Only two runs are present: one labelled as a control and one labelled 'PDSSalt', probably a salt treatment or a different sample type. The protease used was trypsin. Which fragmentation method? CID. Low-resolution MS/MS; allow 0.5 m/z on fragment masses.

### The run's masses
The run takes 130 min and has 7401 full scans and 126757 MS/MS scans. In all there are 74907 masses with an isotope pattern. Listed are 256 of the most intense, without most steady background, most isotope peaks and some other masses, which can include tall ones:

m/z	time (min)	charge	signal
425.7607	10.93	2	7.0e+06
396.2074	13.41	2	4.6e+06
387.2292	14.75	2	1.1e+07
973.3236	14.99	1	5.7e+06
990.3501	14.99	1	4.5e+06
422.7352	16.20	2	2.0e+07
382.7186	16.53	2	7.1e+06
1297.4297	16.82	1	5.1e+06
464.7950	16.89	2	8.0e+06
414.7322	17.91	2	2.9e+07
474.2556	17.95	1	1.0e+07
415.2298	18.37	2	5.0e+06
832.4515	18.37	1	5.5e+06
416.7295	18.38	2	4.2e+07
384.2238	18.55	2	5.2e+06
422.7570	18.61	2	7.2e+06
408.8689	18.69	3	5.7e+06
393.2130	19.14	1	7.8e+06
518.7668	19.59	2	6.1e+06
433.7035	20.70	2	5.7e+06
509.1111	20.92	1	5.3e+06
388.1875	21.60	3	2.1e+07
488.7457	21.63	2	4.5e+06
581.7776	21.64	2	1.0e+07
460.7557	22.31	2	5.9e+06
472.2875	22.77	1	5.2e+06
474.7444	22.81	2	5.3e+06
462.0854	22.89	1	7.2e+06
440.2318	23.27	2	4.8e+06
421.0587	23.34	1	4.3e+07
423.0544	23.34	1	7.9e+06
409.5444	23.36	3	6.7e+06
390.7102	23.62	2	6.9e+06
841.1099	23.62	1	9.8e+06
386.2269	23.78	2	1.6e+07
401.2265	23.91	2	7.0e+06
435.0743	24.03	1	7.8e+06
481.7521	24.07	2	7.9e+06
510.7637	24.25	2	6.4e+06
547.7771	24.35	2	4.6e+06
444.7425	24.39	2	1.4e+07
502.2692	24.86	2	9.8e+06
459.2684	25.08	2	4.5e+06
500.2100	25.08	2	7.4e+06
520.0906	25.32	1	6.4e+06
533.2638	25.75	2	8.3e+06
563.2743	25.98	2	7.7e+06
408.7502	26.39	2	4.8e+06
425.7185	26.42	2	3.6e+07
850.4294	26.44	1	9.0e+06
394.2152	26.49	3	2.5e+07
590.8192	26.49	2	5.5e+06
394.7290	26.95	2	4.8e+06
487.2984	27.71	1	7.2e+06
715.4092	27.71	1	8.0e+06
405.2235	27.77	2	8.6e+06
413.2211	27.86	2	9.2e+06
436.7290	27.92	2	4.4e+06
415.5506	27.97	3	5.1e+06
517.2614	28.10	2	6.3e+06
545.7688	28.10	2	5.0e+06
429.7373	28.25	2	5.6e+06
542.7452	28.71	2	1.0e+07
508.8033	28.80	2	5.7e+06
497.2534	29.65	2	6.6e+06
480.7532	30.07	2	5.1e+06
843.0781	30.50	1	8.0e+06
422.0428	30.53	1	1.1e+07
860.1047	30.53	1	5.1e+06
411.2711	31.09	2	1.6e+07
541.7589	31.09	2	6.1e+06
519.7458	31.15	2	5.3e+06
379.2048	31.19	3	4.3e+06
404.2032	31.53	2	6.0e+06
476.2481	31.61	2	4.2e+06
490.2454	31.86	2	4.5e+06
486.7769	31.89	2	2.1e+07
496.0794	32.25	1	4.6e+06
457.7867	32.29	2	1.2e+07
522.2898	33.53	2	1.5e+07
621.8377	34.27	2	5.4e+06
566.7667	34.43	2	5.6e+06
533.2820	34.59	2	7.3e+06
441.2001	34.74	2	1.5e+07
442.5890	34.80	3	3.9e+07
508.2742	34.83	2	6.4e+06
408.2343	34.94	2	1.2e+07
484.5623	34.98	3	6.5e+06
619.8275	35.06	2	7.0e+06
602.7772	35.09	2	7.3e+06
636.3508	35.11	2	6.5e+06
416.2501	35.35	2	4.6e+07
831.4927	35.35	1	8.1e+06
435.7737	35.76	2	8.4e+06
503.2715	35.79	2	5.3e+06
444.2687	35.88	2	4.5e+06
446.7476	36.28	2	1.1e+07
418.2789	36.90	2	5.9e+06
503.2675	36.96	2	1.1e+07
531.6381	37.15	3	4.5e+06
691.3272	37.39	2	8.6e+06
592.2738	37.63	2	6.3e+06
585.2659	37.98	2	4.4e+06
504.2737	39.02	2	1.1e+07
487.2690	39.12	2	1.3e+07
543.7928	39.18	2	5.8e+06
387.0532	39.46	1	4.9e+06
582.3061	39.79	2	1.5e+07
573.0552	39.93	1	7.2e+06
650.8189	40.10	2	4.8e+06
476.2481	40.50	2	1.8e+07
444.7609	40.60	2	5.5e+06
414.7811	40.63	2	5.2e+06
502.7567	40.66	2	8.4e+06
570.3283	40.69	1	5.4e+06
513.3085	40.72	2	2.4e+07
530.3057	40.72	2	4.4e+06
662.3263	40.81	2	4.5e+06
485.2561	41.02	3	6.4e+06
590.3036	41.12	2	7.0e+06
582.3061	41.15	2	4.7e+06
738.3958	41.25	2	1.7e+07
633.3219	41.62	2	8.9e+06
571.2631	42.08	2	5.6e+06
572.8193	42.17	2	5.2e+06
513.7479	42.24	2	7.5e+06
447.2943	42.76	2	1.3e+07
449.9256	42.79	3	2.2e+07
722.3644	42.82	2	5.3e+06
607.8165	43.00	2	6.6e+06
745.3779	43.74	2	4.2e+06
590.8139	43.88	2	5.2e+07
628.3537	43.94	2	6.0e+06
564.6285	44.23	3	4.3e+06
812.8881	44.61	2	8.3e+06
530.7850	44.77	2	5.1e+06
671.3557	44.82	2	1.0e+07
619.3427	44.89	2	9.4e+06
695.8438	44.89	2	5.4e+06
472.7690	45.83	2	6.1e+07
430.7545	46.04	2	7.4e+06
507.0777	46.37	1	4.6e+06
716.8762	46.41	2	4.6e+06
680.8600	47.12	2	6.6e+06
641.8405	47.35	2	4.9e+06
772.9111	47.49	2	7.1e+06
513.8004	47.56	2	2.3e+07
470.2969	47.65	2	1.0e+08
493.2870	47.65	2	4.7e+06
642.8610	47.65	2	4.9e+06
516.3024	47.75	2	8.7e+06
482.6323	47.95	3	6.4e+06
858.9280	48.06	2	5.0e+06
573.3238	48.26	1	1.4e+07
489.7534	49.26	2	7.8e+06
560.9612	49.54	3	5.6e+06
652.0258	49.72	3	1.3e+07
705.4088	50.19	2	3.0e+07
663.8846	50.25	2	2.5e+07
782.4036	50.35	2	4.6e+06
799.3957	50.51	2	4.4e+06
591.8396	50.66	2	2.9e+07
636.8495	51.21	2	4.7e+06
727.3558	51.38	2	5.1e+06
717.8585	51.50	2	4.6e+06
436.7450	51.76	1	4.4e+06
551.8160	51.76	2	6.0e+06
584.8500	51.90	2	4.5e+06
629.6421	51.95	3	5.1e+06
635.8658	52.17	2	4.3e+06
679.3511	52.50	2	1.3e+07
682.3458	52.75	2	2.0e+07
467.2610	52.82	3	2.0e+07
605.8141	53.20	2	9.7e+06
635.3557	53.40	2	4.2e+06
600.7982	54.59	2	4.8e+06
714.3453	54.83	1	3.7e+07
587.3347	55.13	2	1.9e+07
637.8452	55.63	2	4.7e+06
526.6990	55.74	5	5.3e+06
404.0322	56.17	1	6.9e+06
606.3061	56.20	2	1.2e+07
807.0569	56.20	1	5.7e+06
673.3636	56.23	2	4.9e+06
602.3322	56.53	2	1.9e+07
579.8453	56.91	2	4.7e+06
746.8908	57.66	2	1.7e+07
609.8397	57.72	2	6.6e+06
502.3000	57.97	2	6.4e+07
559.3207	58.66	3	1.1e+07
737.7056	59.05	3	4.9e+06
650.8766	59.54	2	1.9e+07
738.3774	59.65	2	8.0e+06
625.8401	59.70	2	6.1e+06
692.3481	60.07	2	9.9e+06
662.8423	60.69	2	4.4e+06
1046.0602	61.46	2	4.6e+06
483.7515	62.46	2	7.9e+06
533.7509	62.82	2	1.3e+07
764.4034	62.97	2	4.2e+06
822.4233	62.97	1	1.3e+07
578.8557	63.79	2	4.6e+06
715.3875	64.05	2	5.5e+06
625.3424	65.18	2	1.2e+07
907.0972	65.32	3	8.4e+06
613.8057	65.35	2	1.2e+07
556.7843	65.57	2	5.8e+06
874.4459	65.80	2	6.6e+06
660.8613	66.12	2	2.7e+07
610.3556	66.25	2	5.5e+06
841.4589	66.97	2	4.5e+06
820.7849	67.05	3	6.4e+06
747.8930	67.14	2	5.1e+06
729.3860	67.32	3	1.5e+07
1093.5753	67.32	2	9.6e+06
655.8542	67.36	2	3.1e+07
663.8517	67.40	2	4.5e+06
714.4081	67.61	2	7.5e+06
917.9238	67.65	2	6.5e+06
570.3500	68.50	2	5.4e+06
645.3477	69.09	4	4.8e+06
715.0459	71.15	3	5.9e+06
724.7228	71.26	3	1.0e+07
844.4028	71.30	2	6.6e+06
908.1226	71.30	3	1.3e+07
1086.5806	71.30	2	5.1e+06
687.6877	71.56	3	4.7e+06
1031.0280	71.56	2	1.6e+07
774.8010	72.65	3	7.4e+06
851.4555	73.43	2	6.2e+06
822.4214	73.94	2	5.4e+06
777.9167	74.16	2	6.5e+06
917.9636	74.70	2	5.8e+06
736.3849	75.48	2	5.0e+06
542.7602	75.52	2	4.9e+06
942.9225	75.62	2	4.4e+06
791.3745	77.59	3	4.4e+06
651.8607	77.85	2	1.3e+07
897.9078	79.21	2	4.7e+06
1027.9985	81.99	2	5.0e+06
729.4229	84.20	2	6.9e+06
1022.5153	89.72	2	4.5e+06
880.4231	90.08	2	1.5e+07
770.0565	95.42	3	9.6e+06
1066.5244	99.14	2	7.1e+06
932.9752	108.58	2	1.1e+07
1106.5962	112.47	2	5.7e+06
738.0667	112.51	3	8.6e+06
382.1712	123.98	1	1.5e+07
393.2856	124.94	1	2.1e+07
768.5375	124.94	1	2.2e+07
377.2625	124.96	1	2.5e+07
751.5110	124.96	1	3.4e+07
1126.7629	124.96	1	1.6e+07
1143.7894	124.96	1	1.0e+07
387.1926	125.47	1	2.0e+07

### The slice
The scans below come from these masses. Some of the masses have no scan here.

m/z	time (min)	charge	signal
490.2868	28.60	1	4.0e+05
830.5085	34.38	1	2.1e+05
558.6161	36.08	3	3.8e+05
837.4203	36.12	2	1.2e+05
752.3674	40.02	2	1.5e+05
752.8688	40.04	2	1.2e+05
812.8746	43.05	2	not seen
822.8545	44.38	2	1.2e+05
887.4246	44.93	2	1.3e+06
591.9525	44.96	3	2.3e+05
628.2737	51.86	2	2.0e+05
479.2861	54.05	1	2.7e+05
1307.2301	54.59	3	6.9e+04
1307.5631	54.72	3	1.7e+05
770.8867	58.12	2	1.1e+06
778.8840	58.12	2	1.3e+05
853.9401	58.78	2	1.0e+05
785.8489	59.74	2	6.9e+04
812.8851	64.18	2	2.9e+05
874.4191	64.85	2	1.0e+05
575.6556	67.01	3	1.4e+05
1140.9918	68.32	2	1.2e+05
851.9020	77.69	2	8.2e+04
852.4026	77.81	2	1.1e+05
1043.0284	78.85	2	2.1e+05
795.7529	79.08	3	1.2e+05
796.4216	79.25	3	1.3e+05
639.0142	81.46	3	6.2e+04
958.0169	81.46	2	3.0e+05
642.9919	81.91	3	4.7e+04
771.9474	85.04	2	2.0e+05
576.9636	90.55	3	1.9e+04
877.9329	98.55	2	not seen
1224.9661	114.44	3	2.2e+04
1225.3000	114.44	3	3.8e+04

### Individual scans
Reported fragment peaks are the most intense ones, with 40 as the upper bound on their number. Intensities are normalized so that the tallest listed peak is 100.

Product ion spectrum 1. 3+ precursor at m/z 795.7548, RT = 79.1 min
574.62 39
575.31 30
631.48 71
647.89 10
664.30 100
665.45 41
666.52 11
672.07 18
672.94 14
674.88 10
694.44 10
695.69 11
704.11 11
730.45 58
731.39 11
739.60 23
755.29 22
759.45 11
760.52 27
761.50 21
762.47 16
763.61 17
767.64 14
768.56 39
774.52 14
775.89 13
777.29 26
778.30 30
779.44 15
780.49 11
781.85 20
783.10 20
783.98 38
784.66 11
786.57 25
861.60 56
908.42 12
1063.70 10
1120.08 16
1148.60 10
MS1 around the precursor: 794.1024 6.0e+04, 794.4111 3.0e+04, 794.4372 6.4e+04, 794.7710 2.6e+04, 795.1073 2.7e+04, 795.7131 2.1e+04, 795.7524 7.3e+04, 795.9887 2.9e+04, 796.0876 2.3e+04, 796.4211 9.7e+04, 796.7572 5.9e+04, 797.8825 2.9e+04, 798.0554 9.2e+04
Fragment matches:
ion	m/z
y5	664.30
y7	908.42
y14++	775.89
b14	1148.60
b14++	574.62
b15++	631.48
b16++	674.88
b17++	739.60
b19++	861.60
b23++	1120.08
y6-H2O	777.29
b17-H2O++	730.45
y5 13C	665.45
Call: LPAQAAGAVGGALAISELMPEQYK
Match confidence: low, 60%

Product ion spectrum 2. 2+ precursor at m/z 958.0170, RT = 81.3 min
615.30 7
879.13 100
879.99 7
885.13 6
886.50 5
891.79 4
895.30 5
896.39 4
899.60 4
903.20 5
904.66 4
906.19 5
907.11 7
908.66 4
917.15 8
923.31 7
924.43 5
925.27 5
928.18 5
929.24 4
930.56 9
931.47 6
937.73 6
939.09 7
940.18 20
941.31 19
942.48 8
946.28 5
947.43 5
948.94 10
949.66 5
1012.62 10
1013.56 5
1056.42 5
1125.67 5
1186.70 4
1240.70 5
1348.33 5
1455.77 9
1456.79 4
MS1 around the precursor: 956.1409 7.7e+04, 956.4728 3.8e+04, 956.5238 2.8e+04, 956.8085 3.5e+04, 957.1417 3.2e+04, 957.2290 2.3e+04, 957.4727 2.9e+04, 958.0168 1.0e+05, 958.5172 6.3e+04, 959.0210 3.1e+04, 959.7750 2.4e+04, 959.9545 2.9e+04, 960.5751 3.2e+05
Fragment matches:
ion	m/z
y6	615.30
y10	1012.62
y11	1125.67
y12	1240.70
y15	1455.77
y18++	879.13
precursor-H2O++	948.94
y10 13C	1013.56
y15 13C	1456.79
Call: GTPGFSGADLANLVNVAALK
Match confidence: fairly high, 90%

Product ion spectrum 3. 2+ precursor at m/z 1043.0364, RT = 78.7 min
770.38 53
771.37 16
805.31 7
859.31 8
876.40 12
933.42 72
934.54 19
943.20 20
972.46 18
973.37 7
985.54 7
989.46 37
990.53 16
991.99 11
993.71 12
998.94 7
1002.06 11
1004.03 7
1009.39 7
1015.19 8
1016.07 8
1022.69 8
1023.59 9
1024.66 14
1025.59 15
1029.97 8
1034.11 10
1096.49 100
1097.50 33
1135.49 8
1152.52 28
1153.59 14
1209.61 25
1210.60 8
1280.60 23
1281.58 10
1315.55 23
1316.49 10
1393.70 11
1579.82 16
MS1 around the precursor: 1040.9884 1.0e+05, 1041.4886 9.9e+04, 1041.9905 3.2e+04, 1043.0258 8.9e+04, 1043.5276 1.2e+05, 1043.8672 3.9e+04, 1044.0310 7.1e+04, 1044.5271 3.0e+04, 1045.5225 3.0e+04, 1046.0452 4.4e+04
Fragment matches:
ion	m/z
y7	770.38
y8	933.42
y9	1096.49
y10	1209.61
y11	1280.60
y12	1393.70
b6	805.31
b7	876.40
b8	989.46
b9	1152.52
b10	1315.55
b7-NH3	859.31
b8-NH3	972.46
b9-NH3	1135.49
precursor-H2O++	1034.11
y7 13C	771.37
y8 13C	934.54
b8-NH3 13C	973.37
b8 13C	990.53
y9 13C	1097.50
b9 13C	1153.59
y10 13C	1210.60
y11 13C	1281.58
b10 13C	1316.49
Call: WVNEYLAIYYPNDGVLR
Match confidence: fairly high, 90%

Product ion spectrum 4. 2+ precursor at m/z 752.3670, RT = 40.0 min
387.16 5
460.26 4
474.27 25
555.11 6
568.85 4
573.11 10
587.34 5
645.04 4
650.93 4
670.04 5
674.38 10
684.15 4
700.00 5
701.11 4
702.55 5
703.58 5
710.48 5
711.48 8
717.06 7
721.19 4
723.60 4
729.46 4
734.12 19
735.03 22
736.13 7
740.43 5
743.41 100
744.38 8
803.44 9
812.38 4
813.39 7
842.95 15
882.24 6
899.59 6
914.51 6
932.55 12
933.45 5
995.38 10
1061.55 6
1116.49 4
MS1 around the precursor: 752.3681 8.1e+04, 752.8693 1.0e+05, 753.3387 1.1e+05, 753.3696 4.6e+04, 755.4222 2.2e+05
Fragment matches:
ion	m/z
y3	387.16
y4	474.27
y5	587.34
y6	674.38
y7	803.44
y8	932.55
y9	1061.55
y8-H2O	914.51
b5-NH3	555.11
b6-NH3	684.15
b7-H2O	812.38
b7-NH3	813.39
precursor-H2O++	743.41
y8 13C	933.45
Call: QGQEEEESISIVR
Match confidence: high, 99%

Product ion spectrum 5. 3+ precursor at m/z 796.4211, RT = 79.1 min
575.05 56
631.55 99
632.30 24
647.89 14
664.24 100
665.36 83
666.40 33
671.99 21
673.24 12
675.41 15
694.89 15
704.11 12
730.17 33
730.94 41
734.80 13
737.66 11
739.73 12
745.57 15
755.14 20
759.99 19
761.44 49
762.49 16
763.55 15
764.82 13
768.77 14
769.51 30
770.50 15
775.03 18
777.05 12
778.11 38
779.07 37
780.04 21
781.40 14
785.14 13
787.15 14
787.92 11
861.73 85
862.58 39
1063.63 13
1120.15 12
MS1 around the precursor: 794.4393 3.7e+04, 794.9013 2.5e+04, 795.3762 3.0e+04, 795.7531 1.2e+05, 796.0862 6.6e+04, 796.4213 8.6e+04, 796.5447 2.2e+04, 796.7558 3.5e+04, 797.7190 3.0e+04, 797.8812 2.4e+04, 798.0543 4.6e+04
Fragment matches:
ion	m/z
y5	664.24
b14++	575.05
b15++	631.55
b17++	739.73
b19++	861.73
b23++	1120.15
b9-H2O	761.44
b18-H2O++	787.15
b9-H2O 13C	762.49
Call: LPAQAAGAVGGALAISELMPEQYK selected as M+2
Match confidence: low, 60%

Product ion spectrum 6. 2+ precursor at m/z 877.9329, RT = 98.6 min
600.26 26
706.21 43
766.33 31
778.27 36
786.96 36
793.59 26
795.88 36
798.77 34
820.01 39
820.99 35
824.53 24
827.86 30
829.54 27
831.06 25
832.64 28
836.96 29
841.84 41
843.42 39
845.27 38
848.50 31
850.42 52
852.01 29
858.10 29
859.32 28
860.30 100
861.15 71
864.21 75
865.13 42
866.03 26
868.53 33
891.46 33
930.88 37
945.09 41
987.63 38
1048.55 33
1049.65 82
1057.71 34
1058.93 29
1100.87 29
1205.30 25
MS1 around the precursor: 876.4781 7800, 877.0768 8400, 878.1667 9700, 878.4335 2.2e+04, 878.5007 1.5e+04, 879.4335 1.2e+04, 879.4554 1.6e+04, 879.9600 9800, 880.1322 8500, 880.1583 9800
Fragment matches:
ion	m/z
y6	778.27
y7	891.46
y9	1049.65
b6	706.21
b8	864.21
b11	1205.30
b8 13C	865.13
Call: FSDDQISAILDEVFR
Match confidence: fairly high, 90%

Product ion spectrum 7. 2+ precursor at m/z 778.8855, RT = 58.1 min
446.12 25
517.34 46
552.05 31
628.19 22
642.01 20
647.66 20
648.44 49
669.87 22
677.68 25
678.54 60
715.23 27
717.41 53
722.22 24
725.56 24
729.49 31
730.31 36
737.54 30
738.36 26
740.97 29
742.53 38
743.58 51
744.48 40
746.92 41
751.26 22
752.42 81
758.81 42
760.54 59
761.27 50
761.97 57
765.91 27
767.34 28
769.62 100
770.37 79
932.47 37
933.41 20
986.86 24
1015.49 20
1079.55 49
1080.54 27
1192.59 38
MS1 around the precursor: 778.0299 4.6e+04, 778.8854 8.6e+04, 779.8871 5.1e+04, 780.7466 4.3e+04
Fragment matches:
ion	m/z
y4	446.12
y5	517.34
y7	717.41
y9	932.47
y10	1079.55
y11	1192.59
y12++	678.54
b6-NH3	722.22
precursor-H2O++	769.62
y9 13C	933.41
y10 13C	1080.54
Call: SNYLM(+15.99)NTSIAGLEK
Match confidence: high, 99%

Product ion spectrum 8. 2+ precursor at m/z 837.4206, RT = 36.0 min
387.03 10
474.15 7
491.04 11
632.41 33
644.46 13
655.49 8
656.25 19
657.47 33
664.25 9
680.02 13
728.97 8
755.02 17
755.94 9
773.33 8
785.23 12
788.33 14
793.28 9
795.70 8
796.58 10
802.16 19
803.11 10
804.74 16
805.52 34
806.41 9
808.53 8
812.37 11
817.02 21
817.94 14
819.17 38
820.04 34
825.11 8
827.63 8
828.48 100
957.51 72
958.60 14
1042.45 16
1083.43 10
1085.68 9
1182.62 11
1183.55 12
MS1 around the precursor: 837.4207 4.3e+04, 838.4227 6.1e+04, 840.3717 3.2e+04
Fragment matches:
ion	m/z
y6	632.41
y9	957.51
y10	1085.68
y12++	644.46
y13++	680.02
y15++	773.33
b4	387.03
b10	1042.45
y11-H2O or b12-H2O	1182.62
b12-NH3 or y11-NH3	1183.55
precursor-H2O++	828.48
y9 13C	958.60
Call: EGEASDKPIDSAVLSR
Match confidence: fairly high, 90%

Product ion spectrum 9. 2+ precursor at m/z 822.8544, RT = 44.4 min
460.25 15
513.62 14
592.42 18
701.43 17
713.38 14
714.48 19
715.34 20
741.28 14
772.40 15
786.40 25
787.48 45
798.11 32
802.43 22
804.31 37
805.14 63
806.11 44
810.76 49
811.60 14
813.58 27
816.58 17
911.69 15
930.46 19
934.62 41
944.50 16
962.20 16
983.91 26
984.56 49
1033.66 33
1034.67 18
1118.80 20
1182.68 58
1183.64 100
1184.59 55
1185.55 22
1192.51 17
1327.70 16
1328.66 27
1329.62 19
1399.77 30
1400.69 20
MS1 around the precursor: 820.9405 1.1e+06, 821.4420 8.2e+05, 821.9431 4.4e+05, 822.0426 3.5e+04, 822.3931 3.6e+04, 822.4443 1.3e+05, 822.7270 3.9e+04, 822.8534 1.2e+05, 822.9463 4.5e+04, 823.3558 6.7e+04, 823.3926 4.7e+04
Fragment matches:
ion	m/z
y7	805.14
y8	934.62
y12	1192.51
Call: GTFFGGGSEGEVEDEK
Match confidence: low, 60%

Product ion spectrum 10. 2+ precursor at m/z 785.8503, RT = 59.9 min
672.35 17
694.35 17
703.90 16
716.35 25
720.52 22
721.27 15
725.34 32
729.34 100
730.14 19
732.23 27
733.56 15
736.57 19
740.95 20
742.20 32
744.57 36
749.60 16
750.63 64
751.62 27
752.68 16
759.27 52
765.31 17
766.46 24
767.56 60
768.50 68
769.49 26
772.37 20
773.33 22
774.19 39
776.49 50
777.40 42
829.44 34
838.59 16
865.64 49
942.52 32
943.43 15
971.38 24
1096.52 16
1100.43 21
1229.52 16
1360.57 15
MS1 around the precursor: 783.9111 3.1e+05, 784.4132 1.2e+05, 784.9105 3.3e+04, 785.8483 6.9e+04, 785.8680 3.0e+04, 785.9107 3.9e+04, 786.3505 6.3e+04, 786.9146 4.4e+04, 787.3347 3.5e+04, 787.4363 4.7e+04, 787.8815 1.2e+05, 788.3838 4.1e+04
Fragment matches:
ion	m/z
y5	721.27
y7	971.38
y8	1100.43
y9	1229.52
y10	1360.57
y11++	729.34
precursor-H2O++	776.49
Call: LPMEESYWEQMK
Match confidence: fairly high, 85%

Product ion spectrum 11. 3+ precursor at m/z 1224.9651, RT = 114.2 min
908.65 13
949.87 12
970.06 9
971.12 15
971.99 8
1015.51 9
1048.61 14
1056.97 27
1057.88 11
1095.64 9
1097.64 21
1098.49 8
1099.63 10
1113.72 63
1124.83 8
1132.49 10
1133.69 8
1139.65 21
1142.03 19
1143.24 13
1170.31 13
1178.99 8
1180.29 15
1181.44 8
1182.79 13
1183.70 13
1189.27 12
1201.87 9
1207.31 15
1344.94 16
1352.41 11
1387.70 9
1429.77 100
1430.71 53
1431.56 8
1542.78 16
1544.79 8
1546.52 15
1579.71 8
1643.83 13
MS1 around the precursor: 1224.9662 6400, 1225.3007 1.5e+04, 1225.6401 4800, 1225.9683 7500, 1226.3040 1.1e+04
Fragment matches:
ion	m/z
y13	1429.77
y14	1542.78
y15	1643.83
y20++	1099.63
y22++	1178.99
b17++	908.65
b19++	1015.51
b29++	1579.71
b20-H2O++	1056.97
b21-H2O++	1113.72
y13 13C	1430.71
Call: ESSQLSEIDDNVASQVLDVTIPLNFLVTEAGQLK
Match confidence: low, 60%

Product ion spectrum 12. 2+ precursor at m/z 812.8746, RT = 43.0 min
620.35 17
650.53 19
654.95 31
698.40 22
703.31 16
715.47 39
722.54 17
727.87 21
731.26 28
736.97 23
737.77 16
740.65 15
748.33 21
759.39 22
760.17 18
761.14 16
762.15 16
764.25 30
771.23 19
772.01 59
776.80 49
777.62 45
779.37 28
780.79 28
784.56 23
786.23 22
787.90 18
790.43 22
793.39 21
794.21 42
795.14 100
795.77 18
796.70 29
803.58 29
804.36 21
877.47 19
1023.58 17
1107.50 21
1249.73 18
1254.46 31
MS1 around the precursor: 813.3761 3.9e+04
Fragment matches:
ion	m/z
y6	703.31
y7	790.43
y8	877.47
y10	1107.50
y11	1254.46
y13++	727.87
b7	748.33
b10	1023.58
Call: VAAEFDDSSTAENLR
Match confidence: fairly high, 95%

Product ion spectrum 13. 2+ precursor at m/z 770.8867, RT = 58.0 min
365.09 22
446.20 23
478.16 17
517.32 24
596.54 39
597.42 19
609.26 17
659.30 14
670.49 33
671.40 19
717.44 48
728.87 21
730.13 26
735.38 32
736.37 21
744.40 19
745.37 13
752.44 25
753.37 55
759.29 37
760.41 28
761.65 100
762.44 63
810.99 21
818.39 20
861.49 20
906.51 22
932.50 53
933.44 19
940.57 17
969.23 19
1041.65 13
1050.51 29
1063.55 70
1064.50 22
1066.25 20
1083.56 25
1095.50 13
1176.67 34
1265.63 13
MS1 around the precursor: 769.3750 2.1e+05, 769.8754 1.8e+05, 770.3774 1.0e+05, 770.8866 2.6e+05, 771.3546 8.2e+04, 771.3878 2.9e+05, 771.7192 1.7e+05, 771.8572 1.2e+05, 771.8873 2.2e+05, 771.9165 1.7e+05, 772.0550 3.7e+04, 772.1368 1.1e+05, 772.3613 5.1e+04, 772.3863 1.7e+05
Against scan 7, this peptide measures about 16.00 Da lighter. Recurring here: scan 7's y4, y5, y7 and y9. Shifted by that mass, divided by the ion's charge: scan 7's y10 to 1063.55, y11 to 1176.67, y12++ to 670.49.
Fragment matches:
ion	m/z
y4	446.20
y5	517.32
y7	717.44
y8	818.39
y9	932.50
y10	1063.55
y11	1176.67
y12++	670.49
b3	365.09
b4	478.16
b5	609.26
b10	1095.50
b12	1265.63
precursor-H2O++	761.65
y9 13C	933.44
y10 13C	1064.50
Call: SNYLMNTSIAGLEK
Match confidence: high, 99%

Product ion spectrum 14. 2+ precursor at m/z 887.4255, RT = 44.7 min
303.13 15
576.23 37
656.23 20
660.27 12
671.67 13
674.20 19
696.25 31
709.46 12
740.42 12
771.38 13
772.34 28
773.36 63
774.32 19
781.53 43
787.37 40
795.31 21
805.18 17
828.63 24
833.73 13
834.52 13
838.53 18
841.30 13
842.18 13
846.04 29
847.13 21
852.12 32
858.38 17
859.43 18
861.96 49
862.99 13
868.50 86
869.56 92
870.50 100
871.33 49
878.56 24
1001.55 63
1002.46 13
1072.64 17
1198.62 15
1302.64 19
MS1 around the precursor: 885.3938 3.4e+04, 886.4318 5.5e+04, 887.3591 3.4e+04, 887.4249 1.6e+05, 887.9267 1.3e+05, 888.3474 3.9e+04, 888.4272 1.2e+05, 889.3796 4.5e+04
Fragment matches:
ion	m/z
y2	303.13
y5	576.23
y9	1001.55
y10	1072.64
y12	1302.64
y14++	781.53
b7	773.36
b11	1198.62
y14-H2O++	772.34
b8-H2O	868.50
precursor-H2O++	878.56
b7 13C	774.32
y9 13C	1002.46
Call: IVC(+57.02)VDDALPSQGSEQR
Match confidence: fairly high, 90%

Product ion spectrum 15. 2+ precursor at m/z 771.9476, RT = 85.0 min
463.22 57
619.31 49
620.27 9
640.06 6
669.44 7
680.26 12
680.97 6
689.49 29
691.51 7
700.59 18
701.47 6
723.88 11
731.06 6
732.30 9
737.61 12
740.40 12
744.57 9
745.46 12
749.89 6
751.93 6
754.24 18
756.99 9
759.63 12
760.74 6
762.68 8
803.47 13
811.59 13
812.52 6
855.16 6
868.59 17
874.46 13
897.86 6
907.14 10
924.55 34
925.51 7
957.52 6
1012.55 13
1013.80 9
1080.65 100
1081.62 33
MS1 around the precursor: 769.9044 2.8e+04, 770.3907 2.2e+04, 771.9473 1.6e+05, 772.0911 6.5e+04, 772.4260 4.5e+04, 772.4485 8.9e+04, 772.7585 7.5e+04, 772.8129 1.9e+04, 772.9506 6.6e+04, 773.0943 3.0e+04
Fragment matches:
ion	m/z
y4	463.22
y5	619.31
y6	732.30
y7	803.47
y8	874.46
b6	669.44
b7	740.40
b9	924.55
b10	1080.65
b13++	689.49
y5 13C	620.27
b9 13C	925.51
b10 13C	1081.62
Call: LLVDDIAALRPTVF
Match confidence: high, 99%

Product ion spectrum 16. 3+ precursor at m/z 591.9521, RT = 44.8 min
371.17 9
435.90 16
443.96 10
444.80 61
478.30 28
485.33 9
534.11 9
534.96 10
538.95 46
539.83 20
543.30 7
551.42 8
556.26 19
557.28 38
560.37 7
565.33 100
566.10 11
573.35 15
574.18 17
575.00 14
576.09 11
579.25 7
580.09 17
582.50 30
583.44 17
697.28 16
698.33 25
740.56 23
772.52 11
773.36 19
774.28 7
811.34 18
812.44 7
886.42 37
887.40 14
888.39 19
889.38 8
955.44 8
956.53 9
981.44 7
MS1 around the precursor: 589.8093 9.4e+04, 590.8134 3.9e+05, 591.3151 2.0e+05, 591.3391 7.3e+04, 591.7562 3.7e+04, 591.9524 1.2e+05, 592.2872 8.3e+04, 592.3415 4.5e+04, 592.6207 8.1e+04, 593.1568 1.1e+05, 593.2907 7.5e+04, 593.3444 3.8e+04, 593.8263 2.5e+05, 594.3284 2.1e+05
Fragment matches:
ion	m/z
y8	888.39
y8++	444.80
b7	773.36
b8	886.42
b8++	443.96
y14-H2O++	772.52
b8 13C	887.40
y8 13C	889.38
Call: IVC(+57.02)VDDALPSQGSEQR
Match confidence: low, 60%

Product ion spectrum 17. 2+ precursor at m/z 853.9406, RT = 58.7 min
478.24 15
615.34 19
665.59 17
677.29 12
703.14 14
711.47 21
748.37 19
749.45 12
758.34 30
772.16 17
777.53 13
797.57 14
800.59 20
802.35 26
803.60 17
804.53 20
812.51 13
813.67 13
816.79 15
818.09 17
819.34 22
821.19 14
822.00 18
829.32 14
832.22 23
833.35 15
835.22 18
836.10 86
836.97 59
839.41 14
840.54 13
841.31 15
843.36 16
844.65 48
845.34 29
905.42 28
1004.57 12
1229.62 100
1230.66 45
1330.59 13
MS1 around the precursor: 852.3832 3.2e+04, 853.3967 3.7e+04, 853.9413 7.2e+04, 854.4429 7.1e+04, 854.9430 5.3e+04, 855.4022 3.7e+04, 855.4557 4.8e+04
Fragment matches:
ion	m/z
y7	758.34
y8	905.42
y9	1004.57
y12	1229.62
y12++	615.34
y13	1330.59
b5	478.24
b8	703.14
b9	802.35
precursor-H2O++	844.65
y12 13C	1230.66
Call: GGVYTPGAVFGPTDLQK
Match confidence: fairly high, 90%

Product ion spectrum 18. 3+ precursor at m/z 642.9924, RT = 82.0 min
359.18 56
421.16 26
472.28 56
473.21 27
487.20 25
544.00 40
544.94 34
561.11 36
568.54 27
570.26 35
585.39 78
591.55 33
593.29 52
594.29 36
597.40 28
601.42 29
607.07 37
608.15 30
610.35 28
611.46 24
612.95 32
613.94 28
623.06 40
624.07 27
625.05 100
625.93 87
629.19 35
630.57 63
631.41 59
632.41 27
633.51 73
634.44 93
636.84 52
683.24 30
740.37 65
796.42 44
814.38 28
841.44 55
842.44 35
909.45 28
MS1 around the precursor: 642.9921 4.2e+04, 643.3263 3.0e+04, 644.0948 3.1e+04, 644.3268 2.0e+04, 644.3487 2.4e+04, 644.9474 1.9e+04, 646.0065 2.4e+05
Fragment matches:
ion	m/z
y5	593.29
y6	740.37
y7	841.44
y7++	421.16
b4	561.11
b8++	487.20
b9++	544.00
y7 13C	842.44
Call: YPYHPDSLLTFADLFK
Match confidence: fairly high, 90%

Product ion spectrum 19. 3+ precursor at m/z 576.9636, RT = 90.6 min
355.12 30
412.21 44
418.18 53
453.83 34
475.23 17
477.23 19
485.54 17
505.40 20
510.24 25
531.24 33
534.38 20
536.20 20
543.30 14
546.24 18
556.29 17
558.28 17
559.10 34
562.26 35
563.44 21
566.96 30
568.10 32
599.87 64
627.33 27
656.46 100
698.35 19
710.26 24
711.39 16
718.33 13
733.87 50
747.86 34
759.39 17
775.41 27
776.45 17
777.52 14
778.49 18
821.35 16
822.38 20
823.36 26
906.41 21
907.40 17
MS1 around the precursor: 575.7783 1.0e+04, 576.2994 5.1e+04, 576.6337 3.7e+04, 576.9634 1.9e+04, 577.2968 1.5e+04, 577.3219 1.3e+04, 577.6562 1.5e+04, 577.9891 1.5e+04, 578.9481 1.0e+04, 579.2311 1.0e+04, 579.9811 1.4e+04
Fragment matches:
ion	m/z
y3	418.18
y4	531.24
y6	759.39
y7	906.41
y7++	453.83
y8++	510.24
b6	710.26
b7	823.36
b7++	412.21
b9++	543.30
b10++	599.87
b11++	656.46
y5-NH3	627.33
b9-H2O++	534.38
Call: HC(+57.02)ALEVLFDLLNER
Match confidence: fairly high, 90%

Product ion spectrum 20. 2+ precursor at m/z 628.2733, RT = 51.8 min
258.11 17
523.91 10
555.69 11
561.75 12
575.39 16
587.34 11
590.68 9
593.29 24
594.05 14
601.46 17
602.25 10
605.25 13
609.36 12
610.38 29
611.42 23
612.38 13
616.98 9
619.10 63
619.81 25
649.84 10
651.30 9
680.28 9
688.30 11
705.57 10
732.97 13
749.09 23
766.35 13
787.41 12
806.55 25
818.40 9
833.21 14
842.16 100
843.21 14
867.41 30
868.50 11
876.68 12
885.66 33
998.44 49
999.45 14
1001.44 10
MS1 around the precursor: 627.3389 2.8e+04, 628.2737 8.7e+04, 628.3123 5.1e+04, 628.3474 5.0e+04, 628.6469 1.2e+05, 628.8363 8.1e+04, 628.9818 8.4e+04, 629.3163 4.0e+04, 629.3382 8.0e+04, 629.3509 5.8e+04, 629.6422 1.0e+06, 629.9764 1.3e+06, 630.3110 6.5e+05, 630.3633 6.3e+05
Fragment matches:
ion	m/z
y5	651.30
y6	766.35
y7	867.41
y8	998.44
b2	258.11
b5	605.25
precursor-H2O++	619.10
y7 13C	868.50
y8 13C	999.45
Call: AWMTDEEFAR
Match confidence: fairly high, 90%

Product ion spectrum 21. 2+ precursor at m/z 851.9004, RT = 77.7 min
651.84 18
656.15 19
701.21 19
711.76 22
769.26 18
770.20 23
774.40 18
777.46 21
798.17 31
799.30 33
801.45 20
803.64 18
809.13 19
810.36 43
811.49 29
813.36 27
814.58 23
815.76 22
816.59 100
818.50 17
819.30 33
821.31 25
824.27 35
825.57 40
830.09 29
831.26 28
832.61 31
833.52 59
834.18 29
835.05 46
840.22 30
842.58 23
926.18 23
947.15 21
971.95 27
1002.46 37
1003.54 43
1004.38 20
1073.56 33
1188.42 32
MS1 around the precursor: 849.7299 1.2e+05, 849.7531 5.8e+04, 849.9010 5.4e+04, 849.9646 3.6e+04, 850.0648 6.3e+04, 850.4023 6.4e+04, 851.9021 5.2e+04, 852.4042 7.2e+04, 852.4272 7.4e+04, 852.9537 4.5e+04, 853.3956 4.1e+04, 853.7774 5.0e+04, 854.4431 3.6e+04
Fragment matches:
ion	m/z
y6	798.17
y8	1002.46
y9	1073.56
y10	1188.42
y15++	816.59
b8	701.21
b9-H2O	830.09
Call: AGADEADAFGDLYLFK
Match confidence: fairly high, 90%

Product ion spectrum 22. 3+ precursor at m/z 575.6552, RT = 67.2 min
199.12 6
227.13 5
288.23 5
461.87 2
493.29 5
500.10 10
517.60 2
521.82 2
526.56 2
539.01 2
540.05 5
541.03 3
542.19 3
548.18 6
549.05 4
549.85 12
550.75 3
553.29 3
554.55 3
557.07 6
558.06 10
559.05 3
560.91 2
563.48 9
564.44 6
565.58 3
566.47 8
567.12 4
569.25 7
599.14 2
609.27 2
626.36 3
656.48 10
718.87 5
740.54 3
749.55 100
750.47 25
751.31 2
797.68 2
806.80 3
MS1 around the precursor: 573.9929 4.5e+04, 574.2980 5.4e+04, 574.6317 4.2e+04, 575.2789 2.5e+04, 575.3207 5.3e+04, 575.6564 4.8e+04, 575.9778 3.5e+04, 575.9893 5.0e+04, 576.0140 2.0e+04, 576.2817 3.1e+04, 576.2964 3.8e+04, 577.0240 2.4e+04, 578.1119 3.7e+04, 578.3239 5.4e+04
Fragment matches:
ion	m/z
y2	288.23
y8++	493.29
y9++	549.85
y12++	749.55
b2	227.13
b5	626.36
b12++	718.87
a2	199.12
y12+++ or y4	500.10
y5 or y11++	656.48
Call: LIWNVLEAERPDLR selected as M+1
Match confidence: high, 99%

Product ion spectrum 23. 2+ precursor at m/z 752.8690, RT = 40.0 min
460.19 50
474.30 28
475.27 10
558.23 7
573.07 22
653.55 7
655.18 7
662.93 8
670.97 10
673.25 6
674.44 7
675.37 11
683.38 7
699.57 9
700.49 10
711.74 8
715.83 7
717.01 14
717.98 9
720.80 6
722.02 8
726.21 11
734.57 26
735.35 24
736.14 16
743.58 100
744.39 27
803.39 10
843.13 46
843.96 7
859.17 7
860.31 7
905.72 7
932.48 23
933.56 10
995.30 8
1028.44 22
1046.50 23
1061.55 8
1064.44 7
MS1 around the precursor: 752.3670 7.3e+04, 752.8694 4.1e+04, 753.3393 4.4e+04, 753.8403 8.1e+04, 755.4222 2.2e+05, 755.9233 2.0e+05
Fragment matches:
ion	m/z
y4	474.30
y6	674.44
y7	803.39
y8	932.48
y9	1061.55
b6-H2O	683.38
a6	673.25
precursor-H2O++	743.58
y4 13C	475.27
y8 13C	933.56
Call: QGQEEEESISIVR selected as M+1
Match confidence: fairly high, 85%

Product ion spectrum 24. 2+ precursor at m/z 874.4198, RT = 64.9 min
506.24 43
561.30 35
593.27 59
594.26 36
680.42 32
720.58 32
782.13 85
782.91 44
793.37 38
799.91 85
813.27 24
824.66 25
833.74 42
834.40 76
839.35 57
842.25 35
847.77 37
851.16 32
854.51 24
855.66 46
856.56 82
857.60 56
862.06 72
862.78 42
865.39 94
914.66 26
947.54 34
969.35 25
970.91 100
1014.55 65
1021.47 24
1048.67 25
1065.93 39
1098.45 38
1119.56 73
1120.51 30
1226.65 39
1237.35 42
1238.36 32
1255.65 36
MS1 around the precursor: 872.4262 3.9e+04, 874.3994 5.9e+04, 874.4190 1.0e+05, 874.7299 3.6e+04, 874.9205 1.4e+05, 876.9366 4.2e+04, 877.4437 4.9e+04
Fragment matches:
ion	m/z
y4	561.30
y6	834.40
y7	947.54
y9	1119.56
b10	914.66
precursor-H2O++	865.39
y9 13C	1120.51
Call: LASGGNEGDIC(+57.02)IWDLK
Match confidence: fairly high, 90%

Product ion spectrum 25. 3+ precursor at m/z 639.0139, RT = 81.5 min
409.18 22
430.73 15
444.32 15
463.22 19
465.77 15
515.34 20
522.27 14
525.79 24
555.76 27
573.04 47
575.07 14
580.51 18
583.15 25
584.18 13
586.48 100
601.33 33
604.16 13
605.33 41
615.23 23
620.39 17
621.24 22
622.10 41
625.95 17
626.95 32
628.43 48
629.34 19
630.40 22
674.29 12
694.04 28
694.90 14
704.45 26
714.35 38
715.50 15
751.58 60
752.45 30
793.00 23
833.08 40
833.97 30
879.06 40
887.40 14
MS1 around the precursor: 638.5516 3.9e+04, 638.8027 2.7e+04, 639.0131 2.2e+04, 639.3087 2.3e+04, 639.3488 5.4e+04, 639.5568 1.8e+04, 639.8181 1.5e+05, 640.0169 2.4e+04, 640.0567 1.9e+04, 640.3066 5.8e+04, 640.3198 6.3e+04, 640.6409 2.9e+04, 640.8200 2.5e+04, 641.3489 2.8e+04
Fragment matches:
ion	m/z
y6	615.23
y7	714.35
y12++	621.24
y18++	879.06
b7	604.16
b13++	601.33
b17++ or y16-H2O++	793.00
y7 13C	715.50
Call: GTPGFSGADLANLVNVAALK
Match confidence: fairly high, 90%

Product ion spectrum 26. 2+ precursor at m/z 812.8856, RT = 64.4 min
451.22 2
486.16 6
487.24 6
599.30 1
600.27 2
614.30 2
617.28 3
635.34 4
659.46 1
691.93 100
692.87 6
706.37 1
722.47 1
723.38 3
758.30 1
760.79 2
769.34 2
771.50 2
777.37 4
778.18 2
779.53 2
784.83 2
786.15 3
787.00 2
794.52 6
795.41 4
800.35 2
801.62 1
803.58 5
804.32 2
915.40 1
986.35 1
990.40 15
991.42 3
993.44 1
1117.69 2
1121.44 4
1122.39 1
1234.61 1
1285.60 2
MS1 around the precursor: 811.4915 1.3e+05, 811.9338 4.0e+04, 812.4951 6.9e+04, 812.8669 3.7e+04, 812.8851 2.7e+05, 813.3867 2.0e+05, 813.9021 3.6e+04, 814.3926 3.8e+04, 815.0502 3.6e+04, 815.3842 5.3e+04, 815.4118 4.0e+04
Fragment matches:
ion	m/z
y3	451.22
y10	1285.60
y11++	691.93
Call: ELPPSDADWYYIR
Match confidence: fairly high, 95%

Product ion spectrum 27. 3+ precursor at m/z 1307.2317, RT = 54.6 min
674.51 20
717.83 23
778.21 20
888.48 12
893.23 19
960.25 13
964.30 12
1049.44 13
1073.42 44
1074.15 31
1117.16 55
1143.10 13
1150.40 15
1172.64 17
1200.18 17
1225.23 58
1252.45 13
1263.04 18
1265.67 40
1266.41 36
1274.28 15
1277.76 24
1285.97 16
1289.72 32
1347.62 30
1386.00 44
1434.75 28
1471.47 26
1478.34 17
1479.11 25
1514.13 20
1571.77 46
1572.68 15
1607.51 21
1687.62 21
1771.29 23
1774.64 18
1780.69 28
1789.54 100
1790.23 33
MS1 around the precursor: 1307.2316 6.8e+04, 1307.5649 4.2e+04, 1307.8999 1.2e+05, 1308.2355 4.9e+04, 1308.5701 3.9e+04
Fragment matches:
ion	m/z
y9	888.48
y14	1347.62
y14++	674.51
y15	1434.75
y15++	717.83
y23++	1073.42
y24++	1117.16
y26++	1225.23
y29++	1386.00
y31++	1479.11
y32++	1514.13
y33++	1571.77
y34++	1607.51
b7	778.21
b8	893.23
b9	964.30
b11	1150.40
b14	1471.47
b16	1687.62
b17	1774.64
b37++	1789.54
y25-H2O++	1172.64
b37-H2O++ or b37-NH3++	1780.69
Call: ADDEEFADAGETGYSESPSQGVDGASPSSSTGTSSNVPVK
Match confidence: fairly high, 90%

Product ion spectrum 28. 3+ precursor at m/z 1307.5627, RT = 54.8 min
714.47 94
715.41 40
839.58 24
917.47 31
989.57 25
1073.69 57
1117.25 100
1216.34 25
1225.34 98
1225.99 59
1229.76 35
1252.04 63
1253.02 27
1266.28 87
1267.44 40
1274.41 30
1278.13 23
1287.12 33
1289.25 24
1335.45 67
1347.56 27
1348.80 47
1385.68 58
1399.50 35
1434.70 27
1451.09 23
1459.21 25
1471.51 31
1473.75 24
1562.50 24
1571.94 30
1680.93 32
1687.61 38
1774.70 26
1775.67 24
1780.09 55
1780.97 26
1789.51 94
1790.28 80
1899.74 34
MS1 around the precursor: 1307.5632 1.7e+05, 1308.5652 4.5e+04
Fragment matches:
ion	m/z
y10	989.57
y14	1347.56
y15	1434.70
y18++	839.58
y20++	917.47
y23++	1073.69
y24++	1117.25
y26++	1225.34
y29++	1385.68
y33++	1571.94
y35++	1680.93
b14	1471.51
b16	1687.61
b17	1774.70
b26++	1287.12
b37++	1789.51
y26-H2O++	1216.34
b26-H2O++	1278.13
y28++ or b27++	1335.45
y17 or y33-H2O++	1562.50
b17 13C	1775.67
Call: ADDEEFADAGETGYSESPSQGVDGASPSSSTGTSSNVPVK selected as M+1
Match confidence: fairly high, 90%

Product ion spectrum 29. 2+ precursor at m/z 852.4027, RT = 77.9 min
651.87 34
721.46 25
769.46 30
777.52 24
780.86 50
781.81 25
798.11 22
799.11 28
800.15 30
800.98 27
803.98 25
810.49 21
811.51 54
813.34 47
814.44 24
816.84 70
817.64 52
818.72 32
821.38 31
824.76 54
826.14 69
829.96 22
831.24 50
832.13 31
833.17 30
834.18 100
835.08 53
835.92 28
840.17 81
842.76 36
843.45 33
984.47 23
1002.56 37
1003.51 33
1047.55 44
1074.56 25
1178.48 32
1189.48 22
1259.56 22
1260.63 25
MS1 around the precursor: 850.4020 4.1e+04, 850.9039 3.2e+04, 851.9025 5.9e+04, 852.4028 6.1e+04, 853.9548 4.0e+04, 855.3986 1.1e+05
Fragment matches:
ion	m/z
y8	1002.56
y11	1259.56
y8-H2O	984.47
precursor-H2O++	842.76
Call: AGADEADAFGDLYLFK selected as M+1
Match confidence: low, 40%

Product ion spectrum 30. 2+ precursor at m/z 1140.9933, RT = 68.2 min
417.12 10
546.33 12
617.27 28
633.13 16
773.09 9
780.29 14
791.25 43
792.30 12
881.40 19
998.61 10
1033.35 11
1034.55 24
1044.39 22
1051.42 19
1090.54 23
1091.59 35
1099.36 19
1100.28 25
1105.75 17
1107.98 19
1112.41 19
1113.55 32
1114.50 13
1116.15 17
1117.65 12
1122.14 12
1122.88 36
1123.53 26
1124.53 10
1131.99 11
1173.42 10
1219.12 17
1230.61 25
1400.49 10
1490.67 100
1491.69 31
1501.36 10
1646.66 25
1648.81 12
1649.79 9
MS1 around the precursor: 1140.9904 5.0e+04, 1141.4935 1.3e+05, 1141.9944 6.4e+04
Fragment matches:
ion	m/z
y3	417.12
y4	546.33
y5	617.27
y6	780.29
y7	881.40
y8	1044.39
y9	1173.42
y10	1230.61
y12	1490.67
y14	1648.81
y19++	1091.59
b6	633.13
b8	791.25
b10	1051.42
b13	1400.49
b14	1501.36
b8-H2O	773.09
b10-H2O	1033.35
b15-H2O	1646.66
precursor-H2O++	1131.99
b8 13C	792.30
y12 13C	1491.69
y14 13C	1649.79
Call: (+42.01)-GSTDETGTPYGEYTYAELER
Match confidence: high, 99%

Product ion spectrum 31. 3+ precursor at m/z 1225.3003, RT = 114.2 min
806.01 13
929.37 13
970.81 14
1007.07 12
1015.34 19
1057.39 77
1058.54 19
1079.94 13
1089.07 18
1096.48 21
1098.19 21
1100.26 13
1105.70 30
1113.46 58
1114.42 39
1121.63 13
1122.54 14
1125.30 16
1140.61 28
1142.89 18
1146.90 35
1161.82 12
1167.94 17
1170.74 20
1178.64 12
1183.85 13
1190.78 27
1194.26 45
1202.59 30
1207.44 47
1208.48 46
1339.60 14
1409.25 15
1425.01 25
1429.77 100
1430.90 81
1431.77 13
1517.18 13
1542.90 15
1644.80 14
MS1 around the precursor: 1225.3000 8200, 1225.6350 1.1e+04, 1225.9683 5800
Fragment matches:
ion	m/z
y10	1105.70
y13	1429.77
y14	1542.90
y17++	929.37
y22++	1178.64
b21++	1122.54
y11-NH3	1202.59
b20-H2O++	1057.39
b21-H2O++	1113.46
y13 13C	1430.90
Call: ESSQLSEIDDNVASQVLDVTIPLNFLVTEAGQLK selected as M+1
Match confidence: low, 60%

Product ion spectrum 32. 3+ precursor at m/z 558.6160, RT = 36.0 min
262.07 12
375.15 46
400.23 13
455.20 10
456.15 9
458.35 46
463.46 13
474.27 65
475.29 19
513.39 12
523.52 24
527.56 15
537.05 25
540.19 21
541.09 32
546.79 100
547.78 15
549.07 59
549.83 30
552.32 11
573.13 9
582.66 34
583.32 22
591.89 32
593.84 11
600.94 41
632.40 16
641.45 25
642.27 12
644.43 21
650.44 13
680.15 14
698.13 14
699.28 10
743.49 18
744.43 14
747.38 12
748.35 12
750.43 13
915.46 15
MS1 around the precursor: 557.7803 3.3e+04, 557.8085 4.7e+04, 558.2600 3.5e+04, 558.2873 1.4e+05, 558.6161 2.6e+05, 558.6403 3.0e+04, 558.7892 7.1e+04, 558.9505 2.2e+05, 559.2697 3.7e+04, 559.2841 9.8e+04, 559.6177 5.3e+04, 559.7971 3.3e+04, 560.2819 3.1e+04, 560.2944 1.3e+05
The same neutral mass as scan 8, at another charge and at about the same time. Shared peaks include scan 8's y6, y12++ and y13++.
Fragment matches:
ion	m/z
y2	262.07
y3	375.15
y6	632.40
y7	747.38
y12++	644.43
y13++	680.15
b13++	650.44
b15++	750.43
b9-H2O++	455.20
b13-H2O++	641.45
y4 or b5	474.27
b12-H2O++ or y11-H2O++	591.89
y11++ or b12++	600.94
Call: EGEASDKPIDSAVLSR
Match confidence: high, 99%

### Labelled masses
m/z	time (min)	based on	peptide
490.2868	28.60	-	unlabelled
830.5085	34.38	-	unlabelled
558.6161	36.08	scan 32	EGEASDKPIDSAVLSR
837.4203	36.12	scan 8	EGEASDKPIDSAVLSR
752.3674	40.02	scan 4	QGQEEEESISIVR
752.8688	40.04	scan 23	QGQEEEESISIVR selected as M+1
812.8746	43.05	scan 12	VAAEFDDSSTAENLR
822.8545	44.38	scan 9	GTFFGGGSEGEVEDEK (uncertain)
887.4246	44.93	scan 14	IVC(+57.02)VDDALPSQGSEQR
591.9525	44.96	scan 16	IVC(+57.02)VDDALPSQGSEQR (uncertain)
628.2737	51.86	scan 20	AWMTDEEFAR
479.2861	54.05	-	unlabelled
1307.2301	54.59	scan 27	ADDEEFADAGETGYSESPSQGVDGASPSSSTGTSSNVPVK
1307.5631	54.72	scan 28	ADDEEFADAGETGYSESPSQGVDGASPSSSTGTSSNVPVK selected as M+1
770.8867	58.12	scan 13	SNYLMNTSIAGLEK
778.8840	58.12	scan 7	SNYLM(+15.99)NTSIAGLEK
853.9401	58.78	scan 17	GGVYTPGAVFGPTDLQK
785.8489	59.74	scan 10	LPMEESYWEQMK
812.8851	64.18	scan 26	ELPPSDADWYYIR
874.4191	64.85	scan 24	LASGGNEGDIC(+57.02)IWDLK
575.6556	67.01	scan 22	LIWNVLEAERPDLR selected as M+1
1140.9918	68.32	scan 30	(+42.01)-GSTDETGTPYGEYTYAELER
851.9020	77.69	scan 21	AGADEADAFGDLYLFK
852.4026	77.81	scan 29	AGADEADAFGDLYLFK selected as M+1 (only a guess)
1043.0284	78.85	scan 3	WVNEYLAIYYPNDGVLR
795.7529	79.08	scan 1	LPAQAAGAVGGALAISELMPEQYK (uncertain)
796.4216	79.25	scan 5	LPAQAAGAVGGALAISELMPEQYK selected as M+2 (uncertain)
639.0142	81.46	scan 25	GTPGFSGADLANLVNVAALK
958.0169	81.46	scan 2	GTPGFSGADLANLVNVAALK
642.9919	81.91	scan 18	YPYHPDSLLTFADLFK
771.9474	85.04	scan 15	LLVDDIAALRPTVF
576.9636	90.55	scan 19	HC(+57.02)ALEVLFDLLNER
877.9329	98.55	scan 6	FSDDQISAILDEVFR
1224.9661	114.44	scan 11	ESSQLSEIDDNVASQVLDVTIPLNFLVTEAGQLK (uncertain)
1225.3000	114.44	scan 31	ESSQLSEIDDNVASQVLDVTIPLNFLVTEAGQLK selected as M+1 (uncertain)